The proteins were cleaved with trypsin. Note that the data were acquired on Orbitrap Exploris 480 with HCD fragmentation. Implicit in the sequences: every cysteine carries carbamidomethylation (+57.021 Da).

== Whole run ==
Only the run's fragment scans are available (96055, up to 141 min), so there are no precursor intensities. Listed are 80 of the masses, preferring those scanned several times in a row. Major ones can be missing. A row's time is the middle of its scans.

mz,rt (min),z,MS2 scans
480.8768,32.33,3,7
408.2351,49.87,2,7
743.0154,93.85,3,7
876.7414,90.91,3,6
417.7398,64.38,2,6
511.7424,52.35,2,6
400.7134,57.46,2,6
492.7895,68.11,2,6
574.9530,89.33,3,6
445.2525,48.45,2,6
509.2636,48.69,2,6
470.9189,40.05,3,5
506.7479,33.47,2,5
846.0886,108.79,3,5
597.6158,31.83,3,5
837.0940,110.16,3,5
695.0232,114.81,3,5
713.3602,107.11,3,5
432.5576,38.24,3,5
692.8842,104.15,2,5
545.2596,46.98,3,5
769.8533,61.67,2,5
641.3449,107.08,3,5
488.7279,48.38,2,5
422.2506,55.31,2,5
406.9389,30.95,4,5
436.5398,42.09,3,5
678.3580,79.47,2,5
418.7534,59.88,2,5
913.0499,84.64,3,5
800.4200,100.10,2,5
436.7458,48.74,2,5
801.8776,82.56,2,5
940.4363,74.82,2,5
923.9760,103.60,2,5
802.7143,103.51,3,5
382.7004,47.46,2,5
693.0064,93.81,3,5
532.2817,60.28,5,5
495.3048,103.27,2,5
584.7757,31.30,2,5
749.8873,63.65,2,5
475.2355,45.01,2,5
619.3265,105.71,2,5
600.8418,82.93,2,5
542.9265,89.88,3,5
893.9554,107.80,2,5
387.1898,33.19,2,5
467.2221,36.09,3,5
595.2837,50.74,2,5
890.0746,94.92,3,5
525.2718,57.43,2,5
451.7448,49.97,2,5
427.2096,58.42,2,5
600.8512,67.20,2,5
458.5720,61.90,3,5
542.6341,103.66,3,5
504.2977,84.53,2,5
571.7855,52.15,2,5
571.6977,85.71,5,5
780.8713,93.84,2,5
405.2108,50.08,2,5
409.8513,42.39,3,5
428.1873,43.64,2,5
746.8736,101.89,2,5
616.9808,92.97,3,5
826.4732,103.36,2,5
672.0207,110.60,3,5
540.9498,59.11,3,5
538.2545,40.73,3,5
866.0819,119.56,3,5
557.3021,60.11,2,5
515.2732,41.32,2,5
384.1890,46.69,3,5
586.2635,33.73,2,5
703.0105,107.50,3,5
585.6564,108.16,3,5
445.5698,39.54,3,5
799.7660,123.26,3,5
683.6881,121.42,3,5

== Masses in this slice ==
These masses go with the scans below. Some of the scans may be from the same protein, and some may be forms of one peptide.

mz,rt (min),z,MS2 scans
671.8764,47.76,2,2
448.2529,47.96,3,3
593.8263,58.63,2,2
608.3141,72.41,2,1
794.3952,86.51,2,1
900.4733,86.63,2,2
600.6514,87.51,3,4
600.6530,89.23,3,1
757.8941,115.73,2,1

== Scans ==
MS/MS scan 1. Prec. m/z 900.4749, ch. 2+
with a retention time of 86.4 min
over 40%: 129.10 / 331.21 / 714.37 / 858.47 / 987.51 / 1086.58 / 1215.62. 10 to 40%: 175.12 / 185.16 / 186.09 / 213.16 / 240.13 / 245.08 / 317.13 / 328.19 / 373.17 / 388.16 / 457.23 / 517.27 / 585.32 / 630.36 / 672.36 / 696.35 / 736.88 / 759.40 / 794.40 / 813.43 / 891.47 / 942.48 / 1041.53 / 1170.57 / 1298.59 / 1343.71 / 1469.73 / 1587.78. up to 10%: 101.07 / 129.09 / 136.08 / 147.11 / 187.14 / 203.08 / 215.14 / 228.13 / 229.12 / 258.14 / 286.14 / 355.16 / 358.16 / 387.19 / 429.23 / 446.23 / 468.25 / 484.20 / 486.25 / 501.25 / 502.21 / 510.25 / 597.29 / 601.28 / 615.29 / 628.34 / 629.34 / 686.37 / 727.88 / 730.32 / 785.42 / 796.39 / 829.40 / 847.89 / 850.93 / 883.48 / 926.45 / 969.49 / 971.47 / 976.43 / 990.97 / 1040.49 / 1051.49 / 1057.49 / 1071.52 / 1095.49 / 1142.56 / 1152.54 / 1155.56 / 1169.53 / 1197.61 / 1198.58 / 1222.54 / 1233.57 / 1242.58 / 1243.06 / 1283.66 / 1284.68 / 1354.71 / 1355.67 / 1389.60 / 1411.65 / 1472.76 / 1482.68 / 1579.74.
Top hit: VIDEKEVEVEIADGVR
Estimated confidence: 99%
Lower-ranked matches: n/a
Fragment ions: 175.12 y1 | 331.21 y3 | 446.23 y4 | 517.27 y5 | 630.36 y6 | 759.40 y7 | 858.47 y8 | 987.51 y9 | 1086.58 y10 | 1215.62 y11 | 1343.71 y12 | 672.36 y12++ | 1472.76 y13 | 736.88 y13++ | 1587.78 y14 | 794.40 y14++ | 850.93 y15++ | 213.16 b2 | 328.19 b3 | 457.23 b4 | 585.32 b5 | 714.37 b6 | 813.43 b7 | 942.48 b8 | 1354.71 b12 | 1469.73 b13 | 969.49 y9-H2O | 1197.61 y11-H2O | 1198.58 y11-NH3 | 727.88 y13-H2O++ | 696.35 b6-H2O | 185.16 a2 | 429.23 a4 | 686.37 a6 | 891.47 prec-H2O++ | 229.12 internal ID | 240.13 internal EK-H2O | 245.08 internal DE | 258.14 internal EK | 355.16 internal DEK-H2O | 358.16 internal IDE | 373.17 internal DEK | 387.19 internal EKE | 486.25 internal IDEK | 502.21 internal DEKE

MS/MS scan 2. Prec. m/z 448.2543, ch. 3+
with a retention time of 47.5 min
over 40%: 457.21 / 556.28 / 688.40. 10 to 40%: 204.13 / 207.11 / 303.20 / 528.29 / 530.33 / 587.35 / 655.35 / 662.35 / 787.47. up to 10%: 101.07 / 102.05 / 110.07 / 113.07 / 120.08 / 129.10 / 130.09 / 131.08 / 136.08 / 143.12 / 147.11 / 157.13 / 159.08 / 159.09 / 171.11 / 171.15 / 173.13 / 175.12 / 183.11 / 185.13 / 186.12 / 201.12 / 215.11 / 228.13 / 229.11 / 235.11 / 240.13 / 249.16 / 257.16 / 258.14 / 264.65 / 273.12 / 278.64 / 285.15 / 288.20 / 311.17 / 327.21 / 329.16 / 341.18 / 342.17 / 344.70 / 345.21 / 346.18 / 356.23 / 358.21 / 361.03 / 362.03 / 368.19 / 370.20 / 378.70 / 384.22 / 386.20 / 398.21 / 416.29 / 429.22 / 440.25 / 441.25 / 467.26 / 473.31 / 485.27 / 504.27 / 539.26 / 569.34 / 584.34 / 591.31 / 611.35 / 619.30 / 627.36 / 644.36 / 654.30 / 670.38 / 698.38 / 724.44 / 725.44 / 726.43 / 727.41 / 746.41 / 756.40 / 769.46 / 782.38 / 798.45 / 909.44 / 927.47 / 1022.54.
Top hit: RGDQVVTGGGLVGK
Estimated confidence: 99%
Lower-ranked matches: n/a
Fragment ions: 147.11 y1 | 204.13 y2 | 303.20 y3 | 416.29 y4 | 473.31 y5 | 530.33 y6 | 587.35 y7 | 688.40 y8 | 344.70 y8++ | 787.47 y9 | 329.16 b3 | 457.21 b4 | 229.11 b4++ | 556.28 b5 | 278.64 b5++ | 655.35 b6 | 756.40 b7 | 378.70 b7++ | 927.47 b10 | 129.10 y1-H2O | 130.09 y1-NH3 | 186.12 y2-H2O | 670.38 y8-H2O | 769.46 y9-H2O | 539.26 b5-NH3 | 398.21 b8-H2O++ | 909.44 b10-H2O | 1022.54 b11-H2O | 429.22 a4 | 528.29 a5 | 627.36 a6 | 131.08 internal TG-CO | 143.12 internal GL-CO | 159.08 internal TG | 171.11 internal GL | 173.13 internal VT-CO | 183.11 internal VT-H2O | 201.12 internal VT | 228.13 internal QV | 240.13 internal VTG-H2O | 258.14 internal VTG | 273.12 internal TGGG | 285.15 internal GGGL | 101.07 imm(Q)

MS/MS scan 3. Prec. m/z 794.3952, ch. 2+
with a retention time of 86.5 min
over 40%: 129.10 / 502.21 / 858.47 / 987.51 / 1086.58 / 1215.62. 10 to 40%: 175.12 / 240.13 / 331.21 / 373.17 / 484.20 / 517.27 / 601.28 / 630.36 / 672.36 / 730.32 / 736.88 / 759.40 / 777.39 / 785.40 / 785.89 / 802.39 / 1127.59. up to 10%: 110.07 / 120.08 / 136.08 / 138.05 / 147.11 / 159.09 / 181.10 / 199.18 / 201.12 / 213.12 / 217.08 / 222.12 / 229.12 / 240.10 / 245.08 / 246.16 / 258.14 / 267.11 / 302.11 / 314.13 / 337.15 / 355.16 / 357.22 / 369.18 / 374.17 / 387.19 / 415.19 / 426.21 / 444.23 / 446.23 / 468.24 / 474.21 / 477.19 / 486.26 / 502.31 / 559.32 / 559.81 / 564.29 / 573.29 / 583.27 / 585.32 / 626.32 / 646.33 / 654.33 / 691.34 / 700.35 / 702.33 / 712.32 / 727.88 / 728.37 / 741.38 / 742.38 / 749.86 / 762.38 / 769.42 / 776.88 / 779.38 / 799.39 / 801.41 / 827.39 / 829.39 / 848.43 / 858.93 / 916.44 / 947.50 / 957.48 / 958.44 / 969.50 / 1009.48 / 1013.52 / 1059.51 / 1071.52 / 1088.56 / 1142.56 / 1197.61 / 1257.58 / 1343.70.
Compared with scan 1, the neutral mass is about 212.16 Da lighter. Shared peaks include scan 1's y6, y7, y8, y9, y10, y11, y12++ and y13++. Shifted by that mass: that scan's b4 to 245.08 (b2 here), b5 to 373.17 (b3 here), b6 to 502.21 (b4 here), b7 to 601.28 (b5 here), b8 to 730.32 (b6 here).
Top hit: DEKEVEVEIADGVR
Estimated confidence: 99%
Lower-ranked matches: n/a
Fragment ions: 175.12 y1 | 331.21 y3 | 446.23 y4 | 517.27 y5 | 630.36 y6 | 759.40 y7 | 858.47 y8 | 987.51 y9 | 1086.58 y10 | 1215.62 y11 | 672.36 y12++ | 736.88 y13++ | 245.08 b2 | 373.17 b3 | 502.21 b4 | 601.28 b5 | 730.32 b6 | 829.39 b7 | 958.44 b8 | 1071.52 b9 | 1142.56 b10 | 1257.58 b11 | 741.38 y7-H2O | 969.50 y9-H2O | 1197.61 y11-H2O | 727.88 y13-H2O++ | 728.37 y13-NH3++ | 355.16 b3-H2O | 484.20 b4-H2O | 583.27 b5-H2O | 712.32 b6-H2O | 217.08 a2 | 573.29 a5 | 702.33 a6 | 785.40 prec-H2O++ | 785.89 prec-NH3++ | 201.12 internal EV-CO | 229.12 internal EV | 240.13 internal EK-H2O | 258.14 internal EK | 369.18 internal EKE-H2O | 387.19 internal EKE | 486.26 internal EKEV

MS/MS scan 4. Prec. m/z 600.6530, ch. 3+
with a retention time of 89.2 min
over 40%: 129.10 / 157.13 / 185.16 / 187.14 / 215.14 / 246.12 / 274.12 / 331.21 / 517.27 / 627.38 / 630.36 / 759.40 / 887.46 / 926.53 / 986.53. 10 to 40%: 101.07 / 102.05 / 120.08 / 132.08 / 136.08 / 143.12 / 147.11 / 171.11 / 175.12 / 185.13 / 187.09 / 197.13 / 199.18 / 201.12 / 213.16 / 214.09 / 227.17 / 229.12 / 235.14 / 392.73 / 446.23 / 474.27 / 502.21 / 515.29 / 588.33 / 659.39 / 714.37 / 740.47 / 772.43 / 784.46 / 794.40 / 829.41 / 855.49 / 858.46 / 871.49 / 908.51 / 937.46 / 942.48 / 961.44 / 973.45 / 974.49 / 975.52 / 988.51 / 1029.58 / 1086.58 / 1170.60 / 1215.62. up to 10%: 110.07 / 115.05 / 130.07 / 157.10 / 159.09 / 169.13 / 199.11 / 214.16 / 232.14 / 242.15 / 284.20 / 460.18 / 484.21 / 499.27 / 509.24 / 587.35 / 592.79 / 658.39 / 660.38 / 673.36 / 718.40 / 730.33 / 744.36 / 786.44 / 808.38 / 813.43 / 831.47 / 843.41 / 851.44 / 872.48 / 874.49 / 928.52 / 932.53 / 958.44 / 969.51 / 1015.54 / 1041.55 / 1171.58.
Same neutral mass as scan 1, in a different charge state, but 3 min later. The peaks in common include that scan's y4, y5, y6, y7, y8, y10, y11 and y14++.
Top hit: VIDEKEVEVEIADGVR
Estimated confidence: 99%
Lower-ranked matches: n/a
Fragment ions: 175.12 y1 | 331.21 y3 | 446.23 y4 | 517.27 y5 | 630.36 y6 | 759.40 y7 | 858.46 y8 | 1086.58 y10 | 1215.62 y11 | 794.40 y14++ | 213.16 b2 | 714.37 b6 | 813.43 b7 | 942.48 b8 | 1041.55 b9 | 969.51 y9-H2O | 185.16 a2 | 502.21 internal DEKE | 102.05 imm(E)
Probably co-isolated: ALVGSSNDALSPVIEQAK, 3+, precursor 600.32. Ions: 147.11 y1 | 185.13 b2 | 284.20 b3 | 588.33 y5 | 784.46 y7 | 871.49 y8

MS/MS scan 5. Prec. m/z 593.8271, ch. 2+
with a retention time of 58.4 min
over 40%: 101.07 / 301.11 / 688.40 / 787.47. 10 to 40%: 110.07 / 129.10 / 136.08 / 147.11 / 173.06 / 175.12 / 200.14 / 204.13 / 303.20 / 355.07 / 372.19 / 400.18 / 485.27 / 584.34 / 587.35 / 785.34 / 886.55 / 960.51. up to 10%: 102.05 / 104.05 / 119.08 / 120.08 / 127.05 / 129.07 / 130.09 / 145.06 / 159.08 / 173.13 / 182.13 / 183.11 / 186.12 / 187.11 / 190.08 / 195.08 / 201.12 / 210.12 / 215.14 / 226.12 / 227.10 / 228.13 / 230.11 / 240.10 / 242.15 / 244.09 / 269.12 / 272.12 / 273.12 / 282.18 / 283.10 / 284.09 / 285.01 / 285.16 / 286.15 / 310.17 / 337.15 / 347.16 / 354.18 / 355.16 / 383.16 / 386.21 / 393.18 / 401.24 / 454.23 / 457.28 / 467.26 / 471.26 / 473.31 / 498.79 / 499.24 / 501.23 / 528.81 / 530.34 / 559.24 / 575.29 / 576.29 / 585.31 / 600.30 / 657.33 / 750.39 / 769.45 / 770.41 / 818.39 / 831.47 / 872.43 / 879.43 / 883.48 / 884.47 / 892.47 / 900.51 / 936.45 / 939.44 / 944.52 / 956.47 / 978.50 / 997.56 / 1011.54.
Against scan 2, this peptide measures about 156.10 Da lighter. The peaks in common include that scan's y1, y2, y3, y5, y6, y7, y8 and y9. Moved by the same mass: scan 2's b3 to 173.06 (b2 here), b4 to 301.11 (b3 here), b5 to 400.18 (b4 here), b7 to 600.30 (b6 here).
Top hit: GDQVVTGGGLVGK
Estimated confidence: 99%
Lower-ranked matches: n/a
Fragment ions: 147.11 y1 | 204.13 y2 | 303.20 y3 | 473.31 y5 | 530.34 y6 | 587.35 y7 | 688.40 y8 | 787.47 y9 | 886.55 y10 | 173.06 b2 | 301.11 b3 | 400.18 b4 | 600.30 b6 | 657.33 b7 | 129.10 y1-H2O | 130.09 y1-NH3 | 186.12 y2-H2O | 187.11 y2-NH3 | 769.45 y9-H2O | 997.56 y11-NH3 | 498.79 y11-H2O++ | 283.10 b3-H2O | 284.09 b3-NH3 | 383.16 b4-NH3 | 145.06 a2 | 273.12 a3 | 372.19 a4 | 585.31 prec-NH3++ | 159.08 internal TG | 173.13 internal VT-CO | 183.11 internal VT-H2O | 200.14 internal QV-CO | 201.12 internal VT | 228.13 internal QV | 244.09 internal DQ | 285.16 internal GGGL | 101.07 imm(Q)

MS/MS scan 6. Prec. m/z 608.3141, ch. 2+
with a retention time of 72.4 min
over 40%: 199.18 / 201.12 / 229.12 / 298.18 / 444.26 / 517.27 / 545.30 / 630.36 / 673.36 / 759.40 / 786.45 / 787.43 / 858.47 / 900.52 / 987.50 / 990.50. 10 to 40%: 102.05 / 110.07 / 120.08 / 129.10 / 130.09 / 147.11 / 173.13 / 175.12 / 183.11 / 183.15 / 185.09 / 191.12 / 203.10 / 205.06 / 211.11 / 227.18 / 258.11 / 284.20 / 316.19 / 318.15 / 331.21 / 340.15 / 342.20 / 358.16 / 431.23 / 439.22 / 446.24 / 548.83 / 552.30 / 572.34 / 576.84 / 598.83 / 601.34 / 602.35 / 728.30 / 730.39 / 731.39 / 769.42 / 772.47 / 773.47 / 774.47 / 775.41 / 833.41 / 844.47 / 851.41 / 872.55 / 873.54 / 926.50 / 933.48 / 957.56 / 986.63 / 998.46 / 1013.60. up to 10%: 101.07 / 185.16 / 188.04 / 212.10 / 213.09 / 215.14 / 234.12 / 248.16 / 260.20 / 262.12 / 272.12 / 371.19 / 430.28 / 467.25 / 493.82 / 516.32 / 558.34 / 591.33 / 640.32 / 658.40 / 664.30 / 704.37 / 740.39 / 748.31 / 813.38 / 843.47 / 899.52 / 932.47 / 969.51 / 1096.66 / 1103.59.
Against scan 3, the neutral mass is about 372.16 Da lighter. Recurring here: that scan's y1, y3, y4, y5, y6, y7, y8 and y9. Moved by the same mass: that scan's b5 to 229.12 (b2 here), b6 to 358.16 (b3 here).
Top hit: EVEVEIADGVR
Estimated confidence: 99%
Lower-ranked matches: n/a
Fragment ions: 175.12 y1 | 331.21 y3 | 446.24 y4 | 517.27 y5 | 630.36 y6 | 759.40 y7 | 858.47 y8 | 987.50 y9 | 229.12 b2 | 358.16 b3 | 211.11 b2-H2O | 340.15 b3-H2O | 439.22 b4-H2O | 102.05 a1 | 201.12 a2 | 272.12 internal DGV | 342.20 internal VEI
Probably co-isolated: LLGM[+15.9949]IQTPATR, 2+, precursor 608.84. Ions: 227.18 b2 | 284.20 b3 | 431.23 b4 | 444.26 y4 | 545.30 y5 | 673.36 y6 | 786.45 y7 | 933.48 y8 | 990.50 y9

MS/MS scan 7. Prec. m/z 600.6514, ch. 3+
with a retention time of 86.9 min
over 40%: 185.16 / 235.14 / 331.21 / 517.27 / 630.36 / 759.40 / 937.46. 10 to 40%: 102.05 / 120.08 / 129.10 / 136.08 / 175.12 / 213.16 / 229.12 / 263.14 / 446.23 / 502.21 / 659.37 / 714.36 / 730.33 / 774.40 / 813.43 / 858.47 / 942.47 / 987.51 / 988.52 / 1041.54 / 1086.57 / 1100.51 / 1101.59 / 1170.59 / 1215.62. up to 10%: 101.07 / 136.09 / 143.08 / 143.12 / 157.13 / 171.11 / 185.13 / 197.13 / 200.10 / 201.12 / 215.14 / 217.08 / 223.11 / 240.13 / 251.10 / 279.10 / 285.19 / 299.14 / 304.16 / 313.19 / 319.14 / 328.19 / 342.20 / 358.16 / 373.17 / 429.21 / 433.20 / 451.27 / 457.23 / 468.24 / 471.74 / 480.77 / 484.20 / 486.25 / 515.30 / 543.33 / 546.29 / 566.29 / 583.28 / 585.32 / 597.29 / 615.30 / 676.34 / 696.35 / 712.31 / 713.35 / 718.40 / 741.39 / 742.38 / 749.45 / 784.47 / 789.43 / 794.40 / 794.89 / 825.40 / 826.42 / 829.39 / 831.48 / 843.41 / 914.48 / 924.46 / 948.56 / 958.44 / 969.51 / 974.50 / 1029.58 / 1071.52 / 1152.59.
The same neutral mass as scan 1, in a different charge state and at about the same time. Recurring here: that scan's y5, y6, y7, y8, y9, y10, y11 and y14++.
Top hit: VIDEKEVEVEIADGVR
Estimated confidence: 99%
Lower-ranked matches: n/a
Fragment ions: 175.12 y1 | 331.21 y3 | 446.23 y4 | 517.27 y5 | 630.36 y6 | 759.40 y7 | 858.47 y8 | 987.51 y9 | 1086.57 y10 | 1215.62 y11 | 794.40 y14++ | 213.16 b2 | 328.19 b3 | 457.23 b4 | 585.32 b5 | 714.36 b6 | 813.43 b7 | 942.47 b8 | 471.74 b8++ | 1041.54 b9 | 1170.59 b10 | 429.21 y4-NH3 | 741.39 y7-H2O | 969.51 y9-H2O | 696.35 b6-H2O | 924.46 b8-H2O | 1152.59 b10-H2O | 185.16 a2 | 914.48 a8 | 201.12 internal ID-CO | 229.12 internal ID | 342.20 internal VEI | 358.16 internal IDE | 373.17 internal DEK | 486.25 internal IDEK | 502.21 internal DEKE | 102.05 imm(E) | 988.52 y9 isotope
Probably co-isolated: VYYDLLEER, 2+, precursor 600.30. Ions: 263.14 b2 | 304.16 y2 | 433.20 y3 | 546.29 y4 | 659.37 y5 | 774.40 y6 | 937.46 y7

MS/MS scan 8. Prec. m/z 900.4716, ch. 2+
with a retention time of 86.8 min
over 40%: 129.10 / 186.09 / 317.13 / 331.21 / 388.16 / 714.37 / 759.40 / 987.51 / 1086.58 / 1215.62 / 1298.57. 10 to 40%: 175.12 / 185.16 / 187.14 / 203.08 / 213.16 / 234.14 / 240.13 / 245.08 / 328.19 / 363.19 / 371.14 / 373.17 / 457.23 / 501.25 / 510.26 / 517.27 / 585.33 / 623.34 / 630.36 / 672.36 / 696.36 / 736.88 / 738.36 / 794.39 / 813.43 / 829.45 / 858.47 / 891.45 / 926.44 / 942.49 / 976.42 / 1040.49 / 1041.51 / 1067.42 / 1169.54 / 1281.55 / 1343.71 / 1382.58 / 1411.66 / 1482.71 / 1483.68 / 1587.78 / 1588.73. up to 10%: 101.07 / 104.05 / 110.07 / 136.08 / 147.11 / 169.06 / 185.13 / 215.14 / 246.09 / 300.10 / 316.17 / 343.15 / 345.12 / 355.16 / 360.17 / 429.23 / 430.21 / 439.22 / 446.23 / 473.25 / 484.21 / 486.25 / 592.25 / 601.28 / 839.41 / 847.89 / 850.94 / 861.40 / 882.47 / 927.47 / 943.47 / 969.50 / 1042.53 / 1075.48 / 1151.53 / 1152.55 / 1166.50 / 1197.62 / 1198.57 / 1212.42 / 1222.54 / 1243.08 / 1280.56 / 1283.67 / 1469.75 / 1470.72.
Same neutral mass as scan 7, in a different charge state and at about the same time. The peaks in common include scan 7's y4, y5, y7, y8, y9, y10, y11 and y14++.
Top hit: VIDEKEVEVEIADGVR
Estimated confidence: 99%
Lower-ranked matches: n/a
Fragment ions: 175.12 y1 | 331.21 y3 | 446.23 y4 | 517.27 y5 | 759.40 y7 | 858.47 y8 | 987.51 y9 | 1086.58 y10 | 1215.62 y11 | 1343.71 y12 | 672.36 y12++ | 736.88 y13++ | 1587.78 y14 | 794.39 y14++ | 850.94 y15++ | 213.16 b2 | 328.19 b3 | 457.23 b4 | 585.33 b5 | 714.37 b6 | 813.43 b7 | 942.49 b8 | 1283.67 b11 | 1469.75 b13 | 969.50 y9-H2O | 1197.62 y11-H2O | 439.22 b4-H2O | 696.36 b6-H2O | 185.16 a2 | 429.23 a4 | 185.13 internal IA | 245.08 internal DE | 355.16 internal DEK-H2O | 373.17 internal DEK | 486.25 internal IDEK

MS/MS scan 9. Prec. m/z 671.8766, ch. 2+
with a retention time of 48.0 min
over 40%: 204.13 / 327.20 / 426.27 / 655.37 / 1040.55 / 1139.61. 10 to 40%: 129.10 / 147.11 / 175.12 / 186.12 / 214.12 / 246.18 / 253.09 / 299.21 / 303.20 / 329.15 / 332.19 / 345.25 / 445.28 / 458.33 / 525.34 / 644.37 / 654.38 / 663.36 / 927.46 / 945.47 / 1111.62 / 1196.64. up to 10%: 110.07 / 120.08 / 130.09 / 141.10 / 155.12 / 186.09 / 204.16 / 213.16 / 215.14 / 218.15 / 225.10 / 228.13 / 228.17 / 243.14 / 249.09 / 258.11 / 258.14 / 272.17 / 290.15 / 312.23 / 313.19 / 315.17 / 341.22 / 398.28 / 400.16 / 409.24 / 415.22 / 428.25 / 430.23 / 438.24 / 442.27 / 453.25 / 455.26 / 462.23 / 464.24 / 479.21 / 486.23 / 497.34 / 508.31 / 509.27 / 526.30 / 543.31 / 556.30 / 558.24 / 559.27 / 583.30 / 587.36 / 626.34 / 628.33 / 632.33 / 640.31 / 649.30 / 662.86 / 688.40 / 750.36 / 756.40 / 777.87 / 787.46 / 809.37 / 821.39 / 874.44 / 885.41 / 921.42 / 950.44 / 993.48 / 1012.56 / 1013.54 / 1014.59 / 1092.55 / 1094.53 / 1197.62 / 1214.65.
Same neutral mass as scan 2, at another charge and at about the same time. The peaks in common include that scan's b7, b10, y1, y2, y3, y7, y8 and y9.
Top hit: RGDQVVTGGGLVGK
Estimated confidence: 99%
Lower-ranked matches: n/a
Fragment ions: 147.11 y1 | 204.13 y2 | 303.20 y3 | 587.36 y7 | 688.40 y8 | 787.46 y9 | 1014.59 y11 | 756.40 b7 | 927.46 b10 | 464.24 b10++ | 1040.55 b11 | 1139.61 b12 | 1196.64 b13 | 129.10 y1-H2O | 130.09 y1-NH3 | 186.12 y2-H2O | 398.28 y4-H2O | 1111.62 y12-H2O | 556.30 y12-H2O++ | 1012.56 a11 | 662.86 prec-H2O++ | 663.36 prec-NH3++ | 228.13 internal GGL | 258.14 internal VTG | 315.17 internal VTGG | 327.20 internal QVV | 428.25 internal QVVT

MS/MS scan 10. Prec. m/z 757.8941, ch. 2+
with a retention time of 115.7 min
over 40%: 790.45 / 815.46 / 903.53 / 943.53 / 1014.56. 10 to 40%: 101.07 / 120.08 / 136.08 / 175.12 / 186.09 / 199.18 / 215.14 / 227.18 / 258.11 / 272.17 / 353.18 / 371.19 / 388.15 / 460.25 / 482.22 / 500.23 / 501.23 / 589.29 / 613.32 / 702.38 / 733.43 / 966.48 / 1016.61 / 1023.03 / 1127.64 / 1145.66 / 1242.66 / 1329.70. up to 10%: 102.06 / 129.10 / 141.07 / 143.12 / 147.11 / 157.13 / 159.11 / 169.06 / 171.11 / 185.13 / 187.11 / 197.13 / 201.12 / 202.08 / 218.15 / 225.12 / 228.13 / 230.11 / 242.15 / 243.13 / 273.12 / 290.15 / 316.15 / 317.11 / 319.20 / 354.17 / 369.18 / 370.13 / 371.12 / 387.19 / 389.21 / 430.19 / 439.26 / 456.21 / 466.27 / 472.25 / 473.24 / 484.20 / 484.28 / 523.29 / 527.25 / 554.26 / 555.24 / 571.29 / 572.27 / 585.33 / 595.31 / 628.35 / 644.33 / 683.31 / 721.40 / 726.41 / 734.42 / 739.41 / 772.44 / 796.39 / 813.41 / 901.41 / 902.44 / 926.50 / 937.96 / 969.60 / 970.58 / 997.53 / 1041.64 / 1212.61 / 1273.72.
Top hit: ANSDLAQLIEAVDR
Estimated confidence: 99%
Lower-ranked matches: n/a
Fragment ions: 175.12 y1 | 290.15 y2 | 389.21 y3 | 460.25 y4 | 589.29 y5 | 702.38 y6 | 815.46 y7 | 1014.56 y9 | 1127.64 y10 | 1242.66 y11 | 1329.70 y12 | 186.09 b2 | 273.12 b3 | 388.15 b4 | 501.23 b5 | 572.27 b6 | 813.41 b8 | 926.50 b9 | 571.29 y5-H2O | 997.53 y9-NH3 | 613.32 y11-NH3++ | 169.06 b2-NH3 | 371.12 b4-NH3 | 484.20 b5-NH3 | 554.26 b6-H2O | 555.24 b6-NH3 | 796.39 b8-NH3 | 473.24 a5 | 316.15 internal SDL | 317.11 internal NSD | 387.19 internal SDLA | 430.19 internal NSDL | 484.28 internal QLIE | 101.07 imm(Q) | 102.06 imm(E)
Probably co-isolated: EIQELIGPLGFTAK, 2+, precursor 758.42. Ions: 147.11 y1 | 218.15 y2 | 243.13 b2 | 319.20 y3 | 371.19 b3 | 466.27 y4 | 500.23 b4 | 523.29 y5 | 726.41 b6 | 733.43 y7 | 790.45 y8 | 903.53 y9 | 1016.61 y10 | 1273.72 y12

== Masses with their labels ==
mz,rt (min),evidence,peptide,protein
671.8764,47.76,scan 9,RGDQVVTGGGLVGK,Sec translocon accessory complex subunit YajC (Q1MHL7)
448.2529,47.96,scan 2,RGDQVVTGGGLVGK,Sec translocon accessory complex subunit YajC (Q1MHL7)
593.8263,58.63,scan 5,GDQVVTGGGLVGK,Sec translocon accessory complex subunit YajC (Q1MHL7)
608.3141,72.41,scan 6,EVEVEIADGVR,Sec translocon accessory complex subunit YajC (Q1MHL7)
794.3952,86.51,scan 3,DEKEVEVEIADGVR,Sec translocon accessory complex subunit YajC (Q1MHL7)
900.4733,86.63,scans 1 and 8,VIDEKEVEVEIADGVR,Sec translocon accessory complex subunit YajC (Q1MHL7)
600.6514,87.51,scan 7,VIDEKEVEVEIADGVR,Sec translocon accessory complex subunit YajC (Q1MHL7)
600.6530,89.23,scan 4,VIDEKEVEVEIADGVR,Sec translocon accessory complex subunit YajC (Q1MHL7)
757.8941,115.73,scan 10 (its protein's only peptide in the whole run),ANSDLAQLIEAVDR,Uncharacterized protein (Q1MHJ3) (rests on one peptide)

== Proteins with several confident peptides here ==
- Scans 1, 2, 3, 4, 5, 6, 7, 8 and 9: 5 peptides of Sec translocon accessory complex subunit YajC (RL2054, Q1MHL7, Rhizobium johnstonii). These scans cover residues 60-73 and 77-92 of its 115 residues.